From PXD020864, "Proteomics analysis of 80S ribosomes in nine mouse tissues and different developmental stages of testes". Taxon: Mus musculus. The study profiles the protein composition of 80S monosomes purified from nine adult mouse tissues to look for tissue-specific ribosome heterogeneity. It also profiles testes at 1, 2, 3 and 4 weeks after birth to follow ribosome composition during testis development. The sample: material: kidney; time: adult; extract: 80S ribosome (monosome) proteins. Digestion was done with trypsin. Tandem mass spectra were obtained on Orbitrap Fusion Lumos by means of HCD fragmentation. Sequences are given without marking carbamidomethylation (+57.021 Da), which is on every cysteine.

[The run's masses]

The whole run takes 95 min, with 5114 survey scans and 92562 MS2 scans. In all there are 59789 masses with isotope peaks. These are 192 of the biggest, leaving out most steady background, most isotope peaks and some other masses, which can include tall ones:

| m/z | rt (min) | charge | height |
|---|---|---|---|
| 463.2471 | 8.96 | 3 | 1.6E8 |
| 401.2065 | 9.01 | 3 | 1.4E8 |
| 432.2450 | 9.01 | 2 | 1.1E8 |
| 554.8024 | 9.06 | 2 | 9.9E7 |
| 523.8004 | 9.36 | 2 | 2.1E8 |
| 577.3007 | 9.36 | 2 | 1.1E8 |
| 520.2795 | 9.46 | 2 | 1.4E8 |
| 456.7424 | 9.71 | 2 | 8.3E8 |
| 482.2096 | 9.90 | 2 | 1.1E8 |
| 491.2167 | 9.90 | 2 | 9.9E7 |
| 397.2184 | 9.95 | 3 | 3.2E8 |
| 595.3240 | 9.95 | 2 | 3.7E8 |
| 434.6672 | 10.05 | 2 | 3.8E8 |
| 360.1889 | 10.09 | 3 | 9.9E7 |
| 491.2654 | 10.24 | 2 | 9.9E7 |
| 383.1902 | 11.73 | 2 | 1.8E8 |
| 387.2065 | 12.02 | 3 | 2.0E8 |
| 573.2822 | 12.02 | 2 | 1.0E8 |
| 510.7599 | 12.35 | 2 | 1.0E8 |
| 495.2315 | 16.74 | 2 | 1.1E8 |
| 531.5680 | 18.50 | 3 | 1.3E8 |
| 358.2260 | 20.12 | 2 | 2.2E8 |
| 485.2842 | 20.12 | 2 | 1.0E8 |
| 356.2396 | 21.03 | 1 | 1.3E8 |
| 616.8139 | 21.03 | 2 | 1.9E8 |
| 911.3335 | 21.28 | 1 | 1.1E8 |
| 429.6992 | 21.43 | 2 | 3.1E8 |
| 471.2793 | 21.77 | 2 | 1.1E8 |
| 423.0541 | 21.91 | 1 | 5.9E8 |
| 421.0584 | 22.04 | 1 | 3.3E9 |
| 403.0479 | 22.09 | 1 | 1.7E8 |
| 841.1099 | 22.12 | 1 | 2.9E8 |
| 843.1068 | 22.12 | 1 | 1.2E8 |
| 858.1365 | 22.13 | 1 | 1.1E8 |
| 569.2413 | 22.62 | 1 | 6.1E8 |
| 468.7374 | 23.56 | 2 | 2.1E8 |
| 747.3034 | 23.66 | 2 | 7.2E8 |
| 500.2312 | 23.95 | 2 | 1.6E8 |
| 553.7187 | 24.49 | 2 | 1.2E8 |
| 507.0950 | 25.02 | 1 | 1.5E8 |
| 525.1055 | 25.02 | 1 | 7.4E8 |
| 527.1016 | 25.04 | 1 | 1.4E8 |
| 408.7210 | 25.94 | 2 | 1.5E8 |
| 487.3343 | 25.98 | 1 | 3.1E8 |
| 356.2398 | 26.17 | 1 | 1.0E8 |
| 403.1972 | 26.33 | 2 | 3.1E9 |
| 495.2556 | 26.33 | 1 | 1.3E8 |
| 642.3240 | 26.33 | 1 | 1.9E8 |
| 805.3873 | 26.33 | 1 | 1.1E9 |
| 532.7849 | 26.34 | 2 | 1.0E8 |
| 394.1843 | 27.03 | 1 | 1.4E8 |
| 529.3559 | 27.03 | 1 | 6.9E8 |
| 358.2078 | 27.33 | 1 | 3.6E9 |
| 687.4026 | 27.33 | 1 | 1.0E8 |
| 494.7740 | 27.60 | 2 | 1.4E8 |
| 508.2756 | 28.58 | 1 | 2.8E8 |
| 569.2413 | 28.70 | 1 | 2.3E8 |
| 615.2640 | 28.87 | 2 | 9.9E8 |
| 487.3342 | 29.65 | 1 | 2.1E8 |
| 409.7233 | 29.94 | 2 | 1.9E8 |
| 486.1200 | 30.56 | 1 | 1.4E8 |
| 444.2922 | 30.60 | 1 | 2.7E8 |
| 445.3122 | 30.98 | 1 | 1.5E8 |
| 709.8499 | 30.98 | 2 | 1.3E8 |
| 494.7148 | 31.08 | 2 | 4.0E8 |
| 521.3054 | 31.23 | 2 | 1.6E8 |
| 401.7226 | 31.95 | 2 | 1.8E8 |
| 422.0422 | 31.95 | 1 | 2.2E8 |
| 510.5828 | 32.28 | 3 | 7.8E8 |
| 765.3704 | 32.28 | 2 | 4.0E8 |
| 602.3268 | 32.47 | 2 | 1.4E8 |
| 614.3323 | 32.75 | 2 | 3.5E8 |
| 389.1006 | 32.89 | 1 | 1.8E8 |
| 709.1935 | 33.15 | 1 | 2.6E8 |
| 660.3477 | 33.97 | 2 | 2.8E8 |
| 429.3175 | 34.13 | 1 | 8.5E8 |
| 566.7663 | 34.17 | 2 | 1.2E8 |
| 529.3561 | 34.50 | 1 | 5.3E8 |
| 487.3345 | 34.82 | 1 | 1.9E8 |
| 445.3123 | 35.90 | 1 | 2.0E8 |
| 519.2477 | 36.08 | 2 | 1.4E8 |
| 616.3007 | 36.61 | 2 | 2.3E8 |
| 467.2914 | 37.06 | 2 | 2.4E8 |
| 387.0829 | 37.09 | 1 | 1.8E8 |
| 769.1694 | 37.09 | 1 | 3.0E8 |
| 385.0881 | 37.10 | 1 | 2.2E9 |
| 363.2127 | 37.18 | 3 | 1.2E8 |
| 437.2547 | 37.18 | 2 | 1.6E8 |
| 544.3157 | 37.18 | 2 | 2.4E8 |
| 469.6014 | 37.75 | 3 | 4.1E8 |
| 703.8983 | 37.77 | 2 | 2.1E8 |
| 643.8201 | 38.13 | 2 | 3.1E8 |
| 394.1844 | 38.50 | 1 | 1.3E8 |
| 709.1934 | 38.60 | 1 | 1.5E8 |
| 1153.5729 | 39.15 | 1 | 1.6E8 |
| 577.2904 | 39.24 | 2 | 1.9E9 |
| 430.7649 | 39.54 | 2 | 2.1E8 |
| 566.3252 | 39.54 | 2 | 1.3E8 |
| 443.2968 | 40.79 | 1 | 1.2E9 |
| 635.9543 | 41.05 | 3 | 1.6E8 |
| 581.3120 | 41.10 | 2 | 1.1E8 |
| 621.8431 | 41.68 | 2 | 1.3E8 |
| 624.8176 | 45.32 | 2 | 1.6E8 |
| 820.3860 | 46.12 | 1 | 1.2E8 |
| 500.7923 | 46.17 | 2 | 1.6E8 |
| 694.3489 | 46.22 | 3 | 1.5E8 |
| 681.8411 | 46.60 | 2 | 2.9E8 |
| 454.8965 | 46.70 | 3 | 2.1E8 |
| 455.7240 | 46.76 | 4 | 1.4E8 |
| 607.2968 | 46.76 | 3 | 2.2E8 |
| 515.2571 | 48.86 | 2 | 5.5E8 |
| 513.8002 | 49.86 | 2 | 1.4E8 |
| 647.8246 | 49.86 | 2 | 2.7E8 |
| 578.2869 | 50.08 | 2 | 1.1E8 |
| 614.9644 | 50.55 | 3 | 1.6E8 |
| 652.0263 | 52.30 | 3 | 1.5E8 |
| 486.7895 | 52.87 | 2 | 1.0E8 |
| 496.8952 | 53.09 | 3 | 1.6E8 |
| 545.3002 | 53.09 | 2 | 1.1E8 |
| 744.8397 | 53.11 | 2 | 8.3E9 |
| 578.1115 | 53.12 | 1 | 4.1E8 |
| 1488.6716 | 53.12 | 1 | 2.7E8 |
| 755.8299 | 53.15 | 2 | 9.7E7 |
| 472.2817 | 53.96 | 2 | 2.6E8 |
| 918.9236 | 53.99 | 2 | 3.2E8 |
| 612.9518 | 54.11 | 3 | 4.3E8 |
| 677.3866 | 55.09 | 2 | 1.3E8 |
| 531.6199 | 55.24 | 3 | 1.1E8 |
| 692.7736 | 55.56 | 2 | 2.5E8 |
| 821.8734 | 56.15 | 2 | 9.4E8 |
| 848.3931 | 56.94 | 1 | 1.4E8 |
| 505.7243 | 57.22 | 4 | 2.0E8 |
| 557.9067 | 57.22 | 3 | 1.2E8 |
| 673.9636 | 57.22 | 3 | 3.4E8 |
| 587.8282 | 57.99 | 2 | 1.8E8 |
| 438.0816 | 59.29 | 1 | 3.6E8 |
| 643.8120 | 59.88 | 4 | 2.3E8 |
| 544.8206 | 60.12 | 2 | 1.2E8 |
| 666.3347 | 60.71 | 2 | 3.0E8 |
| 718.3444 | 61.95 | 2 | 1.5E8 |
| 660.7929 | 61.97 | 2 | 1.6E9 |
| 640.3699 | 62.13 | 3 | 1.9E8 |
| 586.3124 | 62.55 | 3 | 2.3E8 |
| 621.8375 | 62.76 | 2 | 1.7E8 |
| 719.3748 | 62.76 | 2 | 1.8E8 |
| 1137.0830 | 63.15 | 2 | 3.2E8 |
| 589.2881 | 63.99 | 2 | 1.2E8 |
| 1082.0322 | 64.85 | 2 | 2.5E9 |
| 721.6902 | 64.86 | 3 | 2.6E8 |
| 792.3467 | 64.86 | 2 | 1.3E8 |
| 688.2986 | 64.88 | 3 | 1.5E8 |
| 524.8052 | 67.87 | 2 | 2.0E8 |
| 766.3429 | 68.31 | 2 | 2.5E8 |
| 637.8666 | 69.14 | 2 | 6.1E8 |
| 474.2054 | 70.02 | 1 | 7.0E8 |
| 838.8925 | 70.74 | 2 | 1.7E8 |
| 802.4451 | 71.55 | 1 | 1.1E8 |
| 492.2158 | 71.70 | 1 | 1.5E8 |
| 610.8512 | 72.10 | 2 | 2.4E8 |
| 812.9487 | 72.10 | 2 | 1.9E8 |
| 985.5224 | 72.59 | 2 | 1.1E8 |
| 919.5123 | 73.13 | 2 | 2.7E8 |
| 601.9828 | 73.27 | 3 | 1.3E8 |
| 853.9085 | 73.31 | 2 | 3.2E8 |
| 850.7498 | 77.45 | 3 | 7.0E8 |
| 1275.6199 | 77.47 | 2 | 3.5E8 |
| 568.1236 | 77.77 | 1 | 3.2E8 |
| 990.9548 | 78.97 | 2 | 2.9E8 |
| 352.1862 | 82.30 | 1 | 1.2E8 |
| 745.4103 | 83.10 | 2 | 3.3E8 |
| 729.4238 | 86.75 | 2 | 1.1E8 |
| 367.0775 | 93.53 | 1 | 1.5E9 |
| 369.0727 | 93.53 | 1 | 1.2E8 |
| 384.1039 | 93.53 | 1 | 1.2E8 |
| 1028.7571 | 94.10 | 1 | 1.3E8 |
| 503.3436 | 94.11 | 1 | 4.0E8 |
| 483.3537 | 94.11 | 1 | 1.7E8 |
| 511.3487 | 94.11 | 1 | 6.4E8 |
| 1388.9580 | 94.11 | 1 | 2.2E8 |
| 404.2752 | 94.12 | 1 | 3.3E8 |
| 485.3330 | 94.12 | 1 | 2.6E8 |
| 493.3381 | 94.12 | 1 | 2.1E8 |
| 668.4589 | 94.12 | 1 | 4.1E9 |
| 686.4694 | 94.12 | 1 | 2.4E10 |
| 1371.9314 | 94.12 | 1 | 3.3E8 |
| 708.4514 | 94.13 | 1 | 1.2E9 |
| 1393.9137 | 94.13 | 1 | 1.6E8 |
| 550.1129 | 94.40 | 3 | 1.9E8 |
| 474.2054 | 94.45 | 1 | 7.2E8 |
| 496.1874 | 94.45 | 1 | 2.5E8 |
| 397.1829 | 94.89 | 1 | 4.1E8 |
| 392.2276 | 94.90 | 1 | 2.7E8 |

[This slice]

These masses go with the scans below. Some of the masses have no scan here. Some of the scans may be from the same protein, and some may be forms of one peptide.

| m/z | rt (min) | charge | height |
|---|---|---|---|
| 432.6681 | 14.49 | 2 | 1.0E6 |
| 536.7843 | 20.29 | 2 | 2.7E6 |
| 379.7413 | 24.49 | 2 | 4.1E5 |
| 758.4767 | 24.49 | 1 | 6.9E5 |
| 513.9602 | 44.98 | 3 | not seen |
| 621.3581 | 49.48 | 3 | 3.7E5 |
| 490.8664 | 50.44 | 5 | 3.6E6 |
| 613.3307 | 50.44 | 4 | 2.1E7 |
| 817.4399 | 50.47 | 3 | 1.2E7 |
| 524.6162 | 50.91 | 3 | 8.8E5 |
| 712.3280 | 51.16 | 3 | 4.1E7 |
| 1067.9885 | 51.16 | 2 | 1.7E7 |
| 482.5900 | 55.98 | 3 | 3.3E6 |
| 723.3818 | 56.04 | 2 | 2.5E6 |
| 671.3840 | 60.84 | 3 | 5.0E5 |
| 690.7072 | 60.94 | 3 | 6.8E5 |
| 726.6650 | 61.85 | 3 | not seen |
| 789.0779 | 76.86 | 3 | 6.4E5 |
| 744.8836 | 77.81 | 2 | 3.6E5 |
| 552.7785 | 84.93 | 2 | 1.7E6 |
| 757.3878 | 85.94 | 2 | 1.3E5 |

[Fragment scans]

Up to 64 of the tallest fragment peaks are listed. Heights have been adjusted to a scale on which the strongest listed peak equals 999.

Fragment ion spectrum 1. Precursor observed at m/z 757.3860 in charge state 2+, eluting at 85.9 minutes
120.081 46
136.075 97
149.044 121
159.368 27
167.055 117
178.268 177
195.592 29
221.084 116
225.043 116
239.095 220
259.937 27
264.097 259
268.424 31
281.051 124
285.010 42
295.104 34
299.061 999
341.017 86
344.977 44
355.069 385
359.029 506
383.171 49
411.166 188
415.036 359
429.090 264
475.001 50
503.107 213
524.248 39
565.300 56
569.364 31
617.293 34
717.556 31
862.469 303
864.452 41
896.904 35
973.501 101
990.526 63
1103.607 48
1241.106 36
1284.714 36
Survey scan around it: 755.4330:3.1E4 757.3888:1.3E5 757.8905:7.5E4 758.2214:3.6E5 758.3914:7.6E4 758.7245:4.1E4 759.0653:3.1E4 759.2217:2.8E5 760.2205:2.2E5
Peptide: [Carbamyl]-GYFIQPTVFGDVK (40%) or anything else (60%)
Ions assigned: y8 = 862.469 | b2 = 264.097 | b3 = 411.166 | y9-NH3 = 973.501 | imm Y = 136.075 | y9 = 990.526 | y5 = 565.300 | a3 = 383.171 | y10 = 1103.607 | imm F = 120.081 | b4 = 524.248 | int PTVFGD = 617.293

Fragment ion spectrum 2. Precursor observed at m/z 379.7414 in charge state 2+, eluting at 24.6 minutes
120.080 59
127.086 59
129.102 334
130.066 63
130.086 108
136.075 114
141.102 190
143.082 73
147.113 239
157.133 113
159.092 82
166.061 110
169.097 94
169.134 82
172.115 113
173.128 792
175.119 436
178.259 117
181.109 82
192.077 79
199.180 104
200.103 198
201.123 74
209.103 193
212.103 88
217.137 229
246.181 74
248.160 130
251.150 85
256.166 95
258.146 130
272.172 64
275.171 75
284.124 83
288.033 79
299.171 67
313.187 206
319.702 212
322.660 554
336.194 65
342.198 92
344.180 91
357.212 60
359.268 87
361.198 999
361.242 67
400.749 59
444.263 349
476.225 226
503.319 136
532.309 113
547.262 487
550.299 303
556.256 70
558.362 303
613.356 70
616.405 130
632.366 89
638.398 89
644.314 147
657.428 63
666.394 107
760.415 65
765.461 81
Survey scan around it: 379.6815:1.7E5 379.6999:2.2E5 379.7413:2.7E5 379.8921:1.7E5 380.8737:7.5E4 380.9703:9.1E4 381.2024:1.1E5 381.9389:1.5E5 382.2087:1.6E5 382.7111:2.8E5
Peptide: AALAALTK (90%)
Ions assigned: y1-H2O = 129.102 | y1 = 147.113 | y5 = 503.319 | y2 = 248.160 | y6 = 616.405 | y1-NH3 = 130.086 | b3 = 256.166 | b2 = 143.082 | y3 = 361.242
Likely interfering peptide: GGPADWR, charge 2, m/z 379.68; its peaks: y1 = 175.119 | b3 = 212.103 | y2 = 361.198 | y3 = 476.225 | y4 = 547.262 | y5 = 644.314

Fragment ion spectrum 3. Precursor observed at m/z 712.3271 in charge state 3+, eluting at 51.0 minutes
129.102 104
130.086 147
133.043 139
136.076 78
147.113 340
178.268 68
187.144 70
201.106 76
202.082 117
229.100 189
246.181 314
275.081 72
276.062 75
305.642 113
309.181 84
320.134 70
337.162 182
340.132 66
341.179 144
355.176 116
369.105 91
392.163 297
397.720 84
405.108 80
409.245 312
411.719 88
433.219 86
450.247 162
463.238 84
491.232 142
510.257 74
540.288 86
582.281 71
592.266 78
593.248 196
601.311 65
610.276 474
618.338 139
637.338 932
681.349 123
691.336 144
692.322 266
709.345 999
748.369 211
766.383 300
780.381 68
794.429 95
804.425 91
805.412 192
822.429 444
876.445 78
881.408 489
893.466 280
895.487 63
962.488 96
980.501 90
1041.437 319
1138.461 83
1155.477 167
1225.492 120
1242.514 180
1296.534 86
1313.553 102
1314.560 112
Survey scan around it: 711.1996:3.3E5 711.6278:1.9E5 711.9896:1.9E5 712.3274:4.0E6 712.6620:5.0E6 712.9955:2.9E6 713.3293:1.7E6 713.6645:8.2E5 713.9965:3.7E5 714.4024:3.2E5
Peptide: QAHLCVLASNCDEPMYVK (99%)
Ions assigned: b6 = 709.345 | y5 = 637.338 | y7 = 881.408 | b5 = 610.276 | b7 = 822.429 | y1 = 147.113 | y8 = 1041.437 | y2 = 246.181 | y3 = 409.245 | y6 = 766.383 | int PMY = 392.163 | b8 = 893.466 | b6-NH3 = 692.322 | y6-H2O = 748.369 | b5-NH3 = 593.248 | int PM = 229.100 | b3 = 337.162 | y10 = 1242.514 | y9 = 1155.477 | b4 = 450.247 | y1-NH3 = 130.086 | b6-H2O = 691.336 | int PMYV = 491.232 | imm C(cam) = 133.043 | a6 = 681.349 | y10-NH3 = 1225.492 | int SN = 202.082 | b6++ = 355.176 | b5++ = 305.642 | y11 isotope = 1314.560 | y1-H2O = 129.102 | y11 = 1313.553 | b9-H2O = 962.488 | a7 = 794.429 | b7-H2O = 804.425 | b9 = 980.501 | b7++ = 411.719 | b4-NH3 = 433.219 | y4 = 540.288 | y11-NH3 = 1296.534 | y9-NH3 = 1138.461 | int CDE = 405.108 | b5-H2O = 592.266 | imm Y = 136.076 | b8-NH3 = 876.445 | int PM-CO = 201.106 | int NC = 275.081 | a5 = 582.281 | b3-NH3 = 320.134

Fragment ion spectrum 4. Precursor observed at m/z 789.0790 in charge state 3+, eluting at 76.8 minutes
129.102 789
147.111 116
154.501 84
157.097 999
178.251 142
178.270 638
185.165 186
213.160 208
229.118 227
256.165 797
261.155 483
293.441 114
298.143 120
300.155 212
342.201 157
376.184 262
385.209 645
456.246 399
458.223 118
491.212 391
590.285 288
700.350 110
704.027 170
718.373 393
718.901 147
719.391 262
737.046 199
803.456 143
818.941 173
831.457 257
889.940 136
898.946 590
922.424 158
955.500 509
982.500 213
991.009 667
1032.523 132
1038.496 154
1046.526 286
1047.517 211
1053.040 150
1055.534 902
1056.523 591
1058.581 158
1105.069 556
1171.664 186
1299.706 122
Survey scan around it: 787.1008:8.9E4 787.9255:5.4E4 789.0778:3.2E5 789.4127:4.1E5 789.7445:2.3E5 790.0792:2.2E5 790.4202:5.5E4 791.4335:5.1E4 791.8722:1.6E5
Peptide: [Carbamyl]-LVEALCAEHQINLIKVDDNK (85%) or anything else (15%)
Ions assigned: b1 = 157.097 | y18++ = 1055.534 | b2 = 256.165 | a1 = 129.102 | y17++ = 991.009 | b3 = 385.209 | y15++ = 898.946 | y19++ = 1105.069 | y16++ = 955.500 | y2 = 261.155 | b4 = 456.246 | y6 = 718.373 | y4 = 491.212 | y5 = 590.285 | y18-H2O++ = 1046.526 | y3 = 376.184 | y7 = 831.457 | int VE = 229.118 | y17-NH3++ = 982.500 | int VEA = 300.155 | y19+++ = 737.046 | y10 = 1171.664 | y14++ = 818.941 | y18+++ = 704.027 | y9 = 1058.581 | b18++ = 1053.040 | y12++ = 718.901 | y15-H2O++ = 889.940 | y11 = 1299.706 | int KVDD = 458.223 | y1 = 147.111 | y6-H2O = 700.350

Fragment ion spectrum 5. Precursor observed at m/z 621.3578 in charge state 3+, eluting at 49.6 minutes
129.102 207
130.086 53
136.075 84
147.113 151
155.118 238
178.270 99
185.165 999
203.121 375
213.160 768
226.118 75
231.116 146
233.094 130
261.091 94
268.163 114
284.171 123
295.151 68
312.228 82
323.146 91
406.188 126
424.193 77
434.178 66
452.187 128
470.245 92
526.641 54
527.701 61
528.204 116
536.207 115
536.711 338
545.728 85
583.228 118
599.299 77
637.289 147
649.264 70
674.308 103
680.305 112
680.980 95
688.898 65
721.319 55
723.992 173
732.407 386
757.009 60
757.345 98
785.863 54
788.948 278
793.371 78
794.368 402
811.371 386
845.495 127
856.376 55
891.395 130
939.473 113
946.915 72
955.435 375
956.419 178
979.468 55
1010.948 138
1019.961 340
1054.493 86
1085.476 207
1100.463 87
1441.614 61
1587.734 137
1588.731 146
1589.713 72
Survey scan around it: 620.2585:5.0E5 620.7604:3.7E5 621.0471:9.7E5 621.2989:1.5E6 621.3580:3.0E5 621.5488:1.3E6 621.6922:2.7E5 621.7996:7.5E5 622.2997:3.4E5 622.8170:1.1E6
Peptide: ATLLSAEHIVIATGGRPR (60%) or anything else (40%)
Ions assigned: y14++ = 732.407 | y15++ = 788.948 | y16++ = 845.495 | b3-H2O = 268.163 | y13++ = 688.898
Likely interfering peptide: VLVMEGAGHPCYLDKPDEWHK, charge 4, m/z 621.05; its peaks: y1 = 147.113 | b2 = 213.160 | y2 = 284.171 | b3 = 312.228 | y6 = 811.371 | y7 = 939.473 | y8 = 1054.493 | y12 = 1587.734

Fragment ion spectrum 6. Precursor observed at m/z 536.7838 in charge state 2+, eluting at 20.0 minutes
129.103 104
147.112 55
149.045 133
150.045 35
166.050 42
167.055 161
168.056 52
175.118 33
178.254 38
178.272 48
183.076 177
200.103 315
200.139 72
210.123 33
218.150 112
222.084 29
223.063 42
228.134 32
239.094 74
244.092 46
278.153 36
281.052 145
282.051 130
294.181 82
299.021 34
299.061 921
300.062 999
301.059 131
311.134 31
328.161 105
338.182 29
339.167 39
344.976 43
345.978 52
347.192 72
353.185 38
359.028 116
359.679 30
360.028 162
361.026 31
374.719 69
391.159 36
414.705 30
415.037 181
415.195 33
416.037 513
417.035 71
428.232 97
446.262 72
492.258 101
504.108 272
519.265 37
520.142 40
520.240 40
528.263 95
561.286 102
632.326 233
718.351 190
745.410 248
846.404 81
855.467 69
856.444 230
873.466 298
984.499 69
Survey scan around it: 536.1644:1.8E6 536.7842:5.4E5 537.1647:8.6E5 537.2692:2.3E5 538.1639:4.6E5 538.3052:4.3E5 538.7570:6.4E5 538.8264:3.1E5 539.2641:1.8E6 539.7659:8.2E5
Peptide: AQQLADVEAK (99%)
Ions assigned: b2 = 200.103 | y8 = 873.466 | y7 = 745.410 | y6 = 632.326 | y8-NH3 = 856.444 | b2-NH3 = 183.076 | y2 = 218.150 | b3 = 328.161 | y1-H2O = 129.103 | y5 = 561.286 | y9-H2O++ = 492.258 | y8-H2O++ = 428.232 | y2-H2O = 200.139 | y4 = 446.262 | y3 = 347.192 | y9-NH3 = 984.499 | y1 = 147.112 | b3-NH3 = 311.134

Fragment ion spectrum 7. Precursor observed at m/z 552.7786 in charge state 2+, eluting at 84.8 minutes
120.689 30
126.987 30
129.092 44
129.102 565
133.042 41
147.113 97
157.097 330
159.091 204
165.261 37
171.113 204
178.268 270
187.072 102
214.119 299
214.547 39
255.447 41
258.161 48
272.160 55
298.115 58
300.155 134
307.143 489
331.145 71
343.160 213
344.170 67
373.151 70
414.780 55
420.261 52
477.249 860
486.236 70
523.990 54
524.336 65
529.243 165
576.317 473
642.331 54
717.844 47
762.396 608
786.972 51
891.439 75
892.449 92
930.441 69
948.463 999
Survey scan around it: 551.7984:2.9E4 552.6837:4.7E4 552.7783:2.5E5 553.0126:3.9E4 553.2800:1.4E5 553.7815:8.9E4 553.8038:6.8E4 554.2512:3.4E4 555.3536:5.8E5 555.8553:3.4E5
Peptide: [Carbamyl]-LGEWVGLCK (90%)
Ions assigned: y8 = 948.463 | y4 = 477.249 | y6 = 762.396 | a1 = 129.102 | y2 = 307.143 | y5 = 576.317 | b1 = 157.097 | b2 = 214.119 | b3 = 343.160 | imm W = 159.091 | int GL = 171.113 | b4 = 529.243 | int GE = 187.072 | y1 = 147.113 | y7 = 891.439 | int GLC = 331.145 | int GEW = 373.151 | y8-H2O = 930.441 | imm C(cam) = 133.042

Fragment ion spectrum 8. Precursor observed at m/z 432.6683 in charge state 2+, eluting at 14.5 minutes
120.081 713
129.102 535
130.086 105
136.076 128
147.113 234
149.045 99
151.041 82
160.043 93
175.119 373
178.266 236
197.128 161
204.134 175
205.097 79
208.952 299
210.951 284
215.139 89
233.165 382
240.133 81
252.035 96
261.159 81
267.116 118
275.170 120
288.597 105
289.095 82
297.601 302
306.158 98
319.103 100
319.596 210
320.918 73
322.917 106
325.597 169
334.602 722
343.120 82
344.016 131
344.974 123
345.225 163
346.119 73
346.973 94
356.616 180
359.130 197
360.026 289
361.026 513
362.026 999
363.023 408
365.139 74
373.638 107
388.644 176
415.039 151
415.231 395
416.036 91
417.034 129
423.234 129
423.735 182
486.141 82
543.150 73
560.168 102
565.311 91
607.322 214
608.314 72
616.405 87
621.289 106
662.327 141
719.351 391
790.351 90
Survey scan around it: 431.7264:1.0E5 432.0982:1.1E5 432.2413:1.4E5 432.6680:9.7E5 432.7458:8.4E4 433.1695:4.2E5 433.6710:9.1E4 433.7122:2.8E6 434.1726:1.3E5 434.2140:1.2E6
Peptide: no peptide assigned

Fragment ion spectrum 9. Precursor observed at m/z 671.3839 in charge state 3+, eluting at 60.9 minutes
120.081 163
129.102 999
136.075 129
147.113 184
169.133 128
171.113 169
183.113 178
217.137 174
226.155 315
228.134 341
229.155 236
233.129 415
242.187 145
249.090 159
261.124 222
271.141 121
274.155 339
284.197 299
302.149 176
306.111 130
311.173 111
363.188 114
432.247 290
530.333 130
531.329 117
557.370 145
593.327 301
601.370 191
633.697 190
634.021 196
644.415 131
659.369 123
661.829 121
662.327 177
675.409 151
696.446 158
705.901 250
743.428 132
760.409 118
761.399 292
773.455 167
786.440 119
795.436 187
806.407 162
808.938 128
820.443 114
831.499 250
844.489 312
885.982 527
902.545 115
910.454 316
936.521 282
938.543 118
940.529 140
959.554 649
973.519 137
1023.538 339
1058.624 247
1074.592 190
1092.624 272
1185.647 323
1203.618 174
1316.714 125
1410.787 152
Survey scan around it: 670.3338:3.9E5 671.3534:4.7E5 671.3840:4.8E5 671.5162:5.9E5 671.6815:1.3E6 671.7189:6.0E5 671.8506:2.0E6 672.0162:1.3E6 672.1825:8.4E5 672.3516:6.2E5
Peptide: LKAQALAIETEAELERVK (99%)
Ions assigned: y1-H2O = 129.102 | y16++ = 885.982 | y7 = 844.489 | y2-NH3 = 229.155 | y9 = 1074.592 | y17+++ = 633.697 | y1 = 147.113 | y10 = 1203.618 | y6 = 773.455 | b7 = 696.446 | b2 = 242.187 | y8 = 973.519 | y5 = 644.415 | y11 = 1316.714 | y14++ = 786.440 | y4 = 531.329
Likely interfering peptide: VAIVGAGVSGLASIK, charge 2, m/z 671.41; its peaks: b2 = 171.113 | b3 = 284.197 | y7 = 675.409 | y9 = 831.499 | y11 = 959.554 | y12 = 1058.624

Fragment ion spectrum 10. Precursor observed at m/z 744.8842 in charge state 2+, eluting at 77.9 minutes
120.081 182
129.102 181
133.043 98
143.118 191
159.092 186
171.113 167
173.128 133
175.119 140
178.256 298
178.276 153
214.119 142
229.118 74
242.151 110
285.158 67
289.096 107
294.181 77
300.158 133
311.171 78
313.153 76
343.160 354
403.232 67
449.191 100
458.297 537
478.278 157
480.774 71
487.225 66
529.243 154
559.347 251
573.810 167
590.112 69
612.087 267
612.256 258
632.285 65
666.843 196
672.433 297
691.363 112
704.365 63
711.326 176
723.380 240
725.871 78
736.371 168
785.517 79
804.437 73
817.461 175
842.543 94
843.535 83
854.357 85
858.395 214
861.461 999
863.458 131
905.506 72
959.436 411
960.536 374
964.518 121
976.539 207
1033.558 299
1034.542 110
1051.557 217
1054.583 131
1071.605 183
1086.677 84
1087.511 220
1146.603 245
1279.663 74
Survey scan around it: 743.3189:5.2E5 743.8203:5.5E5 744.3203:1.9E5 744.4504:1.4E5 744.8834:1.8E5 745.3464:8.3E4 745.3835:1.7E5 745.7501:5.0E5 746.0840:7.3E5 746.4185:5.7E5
Against scan 7, the neutral mass is about 384.21 Da heavier. Shared peaks include scan 7's b2, b3 and b4. Shifted by that mass: scan 7's y2 to 691.363 (y5 here), y4 to 861.461 (y7 here), y5 to 960.536 (y8 here), y6 to 1146.603 (y9 here).
Peptide: [Carbamyl]-LGEWVGLCKIDR (85%) or anything else (15%)
Ions assigned: y7 = 861.461 | y8 = 960.536 | b3 = 343.160 | y9 = 1146.603 | y11++ = 666.843 | imm W = 159.092 | a1 = 129.102 | prec-NH3++ = 736.371 | y9++ = 573.810 | b4 = 529.243 | b2 = 214.119 | y1 = 175.119 | y5 = 691.363 | imm C(cam) = 133.043 | y6 = 804.437 | y8++ = 480.774 | y3 = 403.232

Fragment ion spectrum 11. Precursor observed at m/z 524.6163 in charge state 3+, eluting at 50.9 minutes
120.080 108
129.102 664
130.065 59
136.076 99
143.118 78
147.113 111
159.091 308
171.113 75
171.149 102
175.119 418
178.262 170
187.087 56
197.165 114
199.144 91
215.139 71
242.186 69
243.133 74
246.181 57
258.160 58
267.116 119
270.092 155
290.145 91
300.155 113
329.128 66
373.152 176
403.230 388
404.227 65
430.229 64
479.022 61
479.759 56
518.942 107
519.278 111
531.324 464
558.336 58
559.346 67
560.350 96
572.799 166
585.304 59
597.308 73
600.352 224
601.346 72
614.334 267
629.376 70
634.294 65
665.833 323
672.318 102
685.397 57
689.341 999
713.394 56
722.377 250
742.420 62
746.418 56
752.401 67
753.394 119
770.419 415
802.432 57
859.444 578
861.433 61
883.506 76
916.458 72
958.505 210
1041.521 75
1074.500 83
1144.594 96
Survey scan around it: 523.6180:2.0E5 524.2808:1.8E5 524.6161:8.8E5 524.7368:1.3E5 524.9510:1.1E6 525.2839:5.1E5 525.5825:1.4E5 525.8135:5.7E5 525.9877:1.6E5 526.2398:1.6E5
Peptide: KWIADLPSMQLNR (80%) or anything else (20%)
Ions assigned: y1 = 175.119 | imm W = 159.091 | b5 = 614.334 | y12++ = 722.377 | y8 = 958.505 | y10++ = 572.799 | int IAD = 300.155 | prec-NH3+++ isotope = 519.278 | prec-NH3+++ = 518.942 | y10 = 1144.594 | b5-NH3 = 597.308 | b7-NH3++ = 404.227 | y8++ = 479.759

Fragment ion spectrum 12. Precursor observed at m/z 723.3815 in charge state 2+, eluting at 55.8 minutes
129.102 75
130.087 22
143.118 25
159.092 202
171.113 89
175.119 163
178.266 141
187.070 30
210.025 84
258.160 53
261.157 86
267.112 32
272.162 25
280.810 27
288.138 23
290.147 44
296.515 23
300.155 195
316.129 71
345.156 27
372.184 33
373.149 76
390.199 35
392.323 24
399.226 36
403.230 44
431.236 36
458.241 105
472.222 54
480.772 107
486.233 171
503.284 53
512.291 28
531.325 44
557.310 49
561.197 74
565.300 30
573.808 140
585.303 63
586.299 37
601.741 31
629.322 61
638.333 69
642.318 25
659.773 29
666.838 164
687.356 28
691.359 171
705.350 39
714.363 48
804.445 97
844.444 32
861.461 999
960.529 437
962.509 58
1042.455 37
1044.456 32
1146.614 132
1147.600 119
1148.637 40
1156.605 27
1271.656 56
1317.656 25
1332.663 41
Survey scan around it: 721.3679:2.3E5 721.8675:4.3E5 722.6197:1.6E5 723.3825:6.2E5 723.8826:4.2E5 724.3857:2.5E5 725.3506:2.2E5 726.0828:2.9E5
Relative to scan 10, the neutral mass is about 43.01 Da lighter. Shared peaks include scan 10's y5, y6, y7, y8, y8++, y9, y9++ and y11++. Moved by the same mass: that scan's b2 to 171.113, b3 to 300.155, b4 to 486.233.
Peptide: LGEWVGLCKIDR (99%)
Ions assigned: y7 = 861.461 | y8 = 960.529 | imm W = 159.092 | b3 = 300.155 | b4 = 486.233 | y5 = 691.359 | y11++ = 666.838 | y1 = 175.119 | y9++ = 573.808 | y9 = 1146.614 | y8++ = 480.772 | a4 = 458.241 | y6 = 804.445 | b2 = 171.113 | int GEW = 373.149 | int EW = 316.129 | y10++ = 638.333 | b5 = 585.303 | y10-H2O++ = 629.322 | b11 = 1271.656 | int GEWV = 472.222 | a5 = 557.310 | y4 = 531.325 | y2 = 290.147 | y3 = 403.230 | y11 = 1332.663 | y7++ = 431.236 | y7-NH3 = 844.444 | int GE = 187.070 | y9-NH3++ = 565.300 | b10 = 1156.605 | a3 = 272.162 | a2 = 143.118 | b6 = 642.318

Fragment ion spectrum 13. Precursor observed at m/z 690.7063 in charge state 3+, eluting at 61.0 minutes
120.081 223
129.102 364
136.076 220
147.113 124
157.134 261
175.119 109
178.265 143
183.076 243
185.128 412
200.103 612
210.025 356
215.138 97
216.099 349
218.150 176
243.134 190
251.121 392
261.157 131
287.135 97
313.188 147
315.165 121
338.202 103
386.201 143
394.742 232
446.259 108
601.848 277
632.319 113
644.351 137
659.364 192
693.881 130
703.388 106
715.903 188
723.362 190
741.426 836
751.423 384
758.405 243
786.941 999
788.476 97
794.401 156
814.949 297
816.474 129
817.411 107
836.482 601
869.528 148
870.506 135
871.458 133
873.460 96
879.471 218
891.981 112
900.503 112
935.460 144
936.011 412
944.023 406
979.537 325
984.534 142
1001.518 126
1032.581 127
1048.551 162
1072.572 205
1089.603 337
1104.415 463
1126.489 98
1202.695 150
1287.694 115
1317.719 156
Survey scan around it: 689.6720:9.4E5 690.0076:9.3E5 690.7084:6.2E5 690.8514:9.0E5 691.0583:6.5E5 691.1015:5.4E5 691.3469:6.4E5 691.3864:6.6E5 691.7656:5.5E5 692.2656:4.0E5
Compared with scan 6, this peptide measures about 997.54 Da heavier. Recurring here: scan 6's b2, y1, y2, y4, y6 and y8.
Peptide: AQLELEVSKAQQLADVEAK (99%)
Ions assigned: b2 = 200.103 | y17++ = 936.011 | y1-H2O = 129.102 | y15++ = 814.949 | y14++ = 758.405 | b2-NH3 = 183.076 | y16++ = 879.471 | y10 = 1072.572 | y2 = 218.150 | b3 = 313.188 | y12++ = 644.351 | y13++ = 693.881 | y9 = 1001.518 | y1 = 147.113 | y12 = 1287.694 | y6 = 632.319 | y4 = 446.259 | y8 = 873.460
Likely interfering peptide: IASQVAALDLGYKPGVEAIR, charge 3, m/z 691.06; its peaks: y1 = 175.119 | b2 = 185.128 | y7 = 741.426 | y9 = 1032.581 | y10 = 1089.603 | y11 = 1202.695 | y12 = 1317.719

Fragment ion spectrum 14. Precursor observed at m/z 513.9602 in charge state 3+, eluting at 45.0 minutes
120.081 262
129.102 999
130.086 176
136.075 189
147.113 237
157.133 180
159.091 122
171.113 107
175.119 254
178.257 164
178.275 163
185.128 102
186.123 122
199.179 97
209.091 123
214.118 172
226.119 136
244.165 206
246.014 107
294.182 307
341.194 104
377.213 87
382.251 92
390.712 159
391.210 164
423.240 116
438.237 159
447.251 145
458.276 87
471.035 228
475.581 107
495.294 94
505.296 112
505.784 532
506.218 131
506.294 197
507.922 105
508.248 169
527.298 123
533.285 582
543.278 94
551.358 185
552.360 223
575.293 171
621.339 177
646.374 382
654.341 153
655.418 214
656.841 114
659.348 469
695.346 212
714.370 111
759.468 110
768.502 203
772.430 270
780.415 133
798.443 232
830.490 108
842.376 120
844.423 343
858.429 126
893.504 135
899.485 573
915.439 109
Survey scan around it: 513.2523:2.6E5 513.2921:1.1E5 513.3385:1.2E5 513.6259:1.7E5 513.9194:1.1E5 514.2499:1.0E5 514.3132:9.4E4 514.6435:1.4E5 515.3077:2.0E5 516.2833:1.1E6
Peptide: KLMHQAALLGGMIR at M+1 (85%) or anything else (15%)
Ions assigned: y5 = 533.285 | y6 = 646.374 | y1 = 175.119 | b7++ isotope = 391.210 | b7++ = 390.712 | b8++ = 447.251 | b8 = 893.504 | b7 = 780.415 | y8 = 830.490

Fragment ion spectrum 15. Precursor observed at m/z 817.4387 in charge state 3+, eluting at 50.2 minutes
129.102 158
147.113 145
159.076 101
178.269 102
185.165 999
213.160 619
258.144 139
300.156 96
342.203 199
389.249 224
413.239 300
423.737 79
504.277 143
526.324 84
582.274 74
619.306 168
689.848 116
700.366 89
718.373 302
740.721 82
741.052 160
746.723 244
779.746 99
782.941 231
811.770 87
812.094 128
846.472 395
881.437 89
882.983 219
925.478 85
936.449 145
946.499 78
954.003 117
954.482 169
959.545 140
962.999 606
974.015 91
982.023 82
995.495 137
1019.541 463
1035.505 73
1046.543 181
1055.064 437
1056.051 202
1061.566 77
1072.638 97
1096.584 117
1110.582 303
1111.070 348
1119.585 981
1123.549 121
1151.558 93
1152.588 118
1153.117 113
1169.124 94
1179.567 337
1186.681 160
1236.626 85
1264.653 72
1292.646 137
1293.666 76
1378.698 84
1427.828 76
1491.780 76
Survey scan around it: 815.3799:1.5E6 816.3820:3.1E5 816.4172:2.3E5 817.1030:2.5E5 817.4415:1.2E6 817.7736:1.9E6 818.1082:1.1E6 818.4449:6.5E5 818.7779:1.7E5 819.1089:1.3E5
Peptide: LVEALCAEHQINLIKVDDNKK (99%)
Ions assigned: a2 = 185.165 | y19++ = 1119.585 | b2 = 213.160 | y16++ = 962.999 | y17++ = 1019.541 | y18++ = 1055.064 | y7 = 846.472 | y19-NH3++ = 1111.070 | y19-H2O++ = 1110.582 | y6 = 718.373 | b4 = 413.239 | y19+++ = 746.723 | y13++ = 782.941 | y3 = 389.249 | y15++ = 882.983 | b3 = 342.203 | y18-NH3++ = 1046.543 | y16-NH3++ = 954.482 | y5 = 619.306 | y10 = 1186.681 | y1-H2O = 129.102 | y1 = 147.113 | y4 = 504.277 | y8 = 959.545 | b20++ = 1152.588 | y16-H2O++ = 954.003 | b12++ = 689.848 | y20+++ = 779.746 | y9 = 1072.638 | int VEA = 300.156 | y20++ = 1169.124 | b10 = 1151.558 | b17++ = 974.015 | y6-H2O = 700.366 | prec-NH3+++ = 811.770 | b12 = 1378.698 | b5 = 526.324 | y7++ = 423.737 | b13 = 1491.780 | y12 = 1427.828 | b11 = 1264.653

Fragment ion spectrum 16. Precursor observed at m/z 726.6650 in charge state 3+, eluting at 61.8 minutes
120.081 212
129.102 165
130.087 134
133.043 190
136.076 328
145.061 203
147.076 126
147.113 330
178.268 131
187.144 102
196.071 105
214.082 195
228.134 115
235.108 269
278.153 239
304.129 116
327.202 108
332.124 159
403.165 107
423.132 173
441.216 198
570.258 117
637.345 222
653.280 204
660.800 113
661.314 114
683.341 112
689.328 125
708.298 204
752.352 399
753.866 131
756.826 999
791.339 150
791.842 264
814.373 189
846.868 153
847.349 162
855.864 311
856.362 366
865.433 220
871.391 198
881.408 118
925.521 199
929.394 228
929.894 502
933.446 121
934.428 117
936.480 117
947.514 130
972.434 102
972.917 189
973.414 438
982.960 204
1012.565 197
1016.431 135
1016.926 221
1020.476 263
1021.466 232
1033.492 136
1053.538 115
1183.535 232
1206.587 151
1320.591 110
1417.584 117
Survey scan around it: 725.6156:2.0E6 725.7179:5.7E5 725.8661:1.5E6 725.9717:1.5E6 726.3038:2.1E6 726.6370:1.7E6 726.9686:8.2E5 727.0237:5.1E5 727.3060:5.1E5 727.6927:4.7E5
Peptide: [Carbamyl]-QAHLCVLASNCDEPMYVK (35%) or anything else (65%)
Ions assigned: b6 = 752.352 | y1 = 147.113 | imm Y = 136.076 | y5 = 637.345 | b17++ isotope = 1016.926 | b7 = 865.433 | b5 = 653.280 | y7++ = 441.216 | imm C(cam) = 133.043 | y1-H2O = 129.102 | b17++ = 1016.431 | y1-NH3 = 130.087 | y7 = 881.408 | b8 = 936.480

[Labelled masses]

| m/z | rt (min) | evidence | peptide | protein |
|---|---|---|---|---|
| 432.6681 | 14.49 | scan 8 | unknown | - |
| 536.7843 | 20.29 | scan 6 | AQQLADVEAK | Mvp |
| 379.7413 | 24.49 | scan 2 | AALAALTK | Sec23ip |
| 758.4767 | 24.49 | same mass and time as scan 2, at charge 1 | AALAALTK | Sec23ip |
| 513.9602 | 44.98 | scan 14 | KLMHQAALLGGMIR at M+1 | Txnrd2 |
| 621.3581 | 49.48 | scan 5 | ATLLSAEHIVIATGGRPR (uncertain) | Txnrd2, if the peptide is right |
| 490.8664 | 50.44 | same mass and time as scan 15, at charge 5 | LVEALCAEHQINLIKVDDNKK | Rps12 |
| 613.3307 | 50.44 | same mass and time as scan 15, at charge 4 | LVEALCAEHQINLIKVDDNKK | Rps12 |
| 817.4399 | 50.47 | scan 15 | LVEALCAEHQINLIKVDDNKK | Rps12 |
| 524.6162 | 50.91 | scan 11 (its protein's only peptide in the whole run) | KWIADLPSMQLNR (uncertain) | Dock8, if the peptide is right (rests on one peptide) |
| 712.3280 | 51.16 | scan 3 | QAHLCVLASNCDEPMYVK | Rps12 |
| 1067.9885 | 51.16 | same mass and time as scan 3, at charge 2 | QAHLCVLASNCDEPMYVK | Rps12 |
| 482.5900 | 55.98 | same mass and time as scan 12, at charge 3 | LGEWVGLCKIDR | Rps12 |
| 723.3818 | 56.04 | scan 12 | LGEWVGLCKIDR | Rps12 |
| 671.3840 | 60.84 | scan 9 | LKAQALAIETEAELERVK | Mvp |
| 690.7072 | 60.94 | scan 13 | AQLELEVSKAQQLADVEAK | Mvp |
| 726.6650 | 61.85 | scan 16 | [Carbamyl]-QAHLCVLASNCDEPMYVK (only a guess) | Rps12, if the peptide is right |
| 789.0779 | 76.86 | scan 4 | [Carbamyl]-LVEALCAEHQINLIKVDDNK | Rps12 |
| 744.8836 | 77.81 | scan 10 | [Carbamyl]-LGEWVGLCKIDR | Rps12 |
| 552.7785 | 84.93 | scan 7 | [Carbamyl]-LGEWVGLCK | Rps12 |
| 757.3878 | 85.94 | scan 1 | [Carbamyl]-GYFIQPTVFGDVK (only a guess) | Aldh2, if the peptide is right |

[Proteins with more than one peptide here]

- Scans 3, 4, 7, 10, 12 and 15: 5 peptides of Small ribosomal subunit protein eS12 (Rps12, P63323). These scans cover residues 46-96 of its 132 residues. Scan 16 may belong here too.
- Scans 6, 9 and 13: 3 peptides of Major vault protein (Mvp, Q9EQK5). These scans cover residues 746-763 and 775-793 of its 861 residues.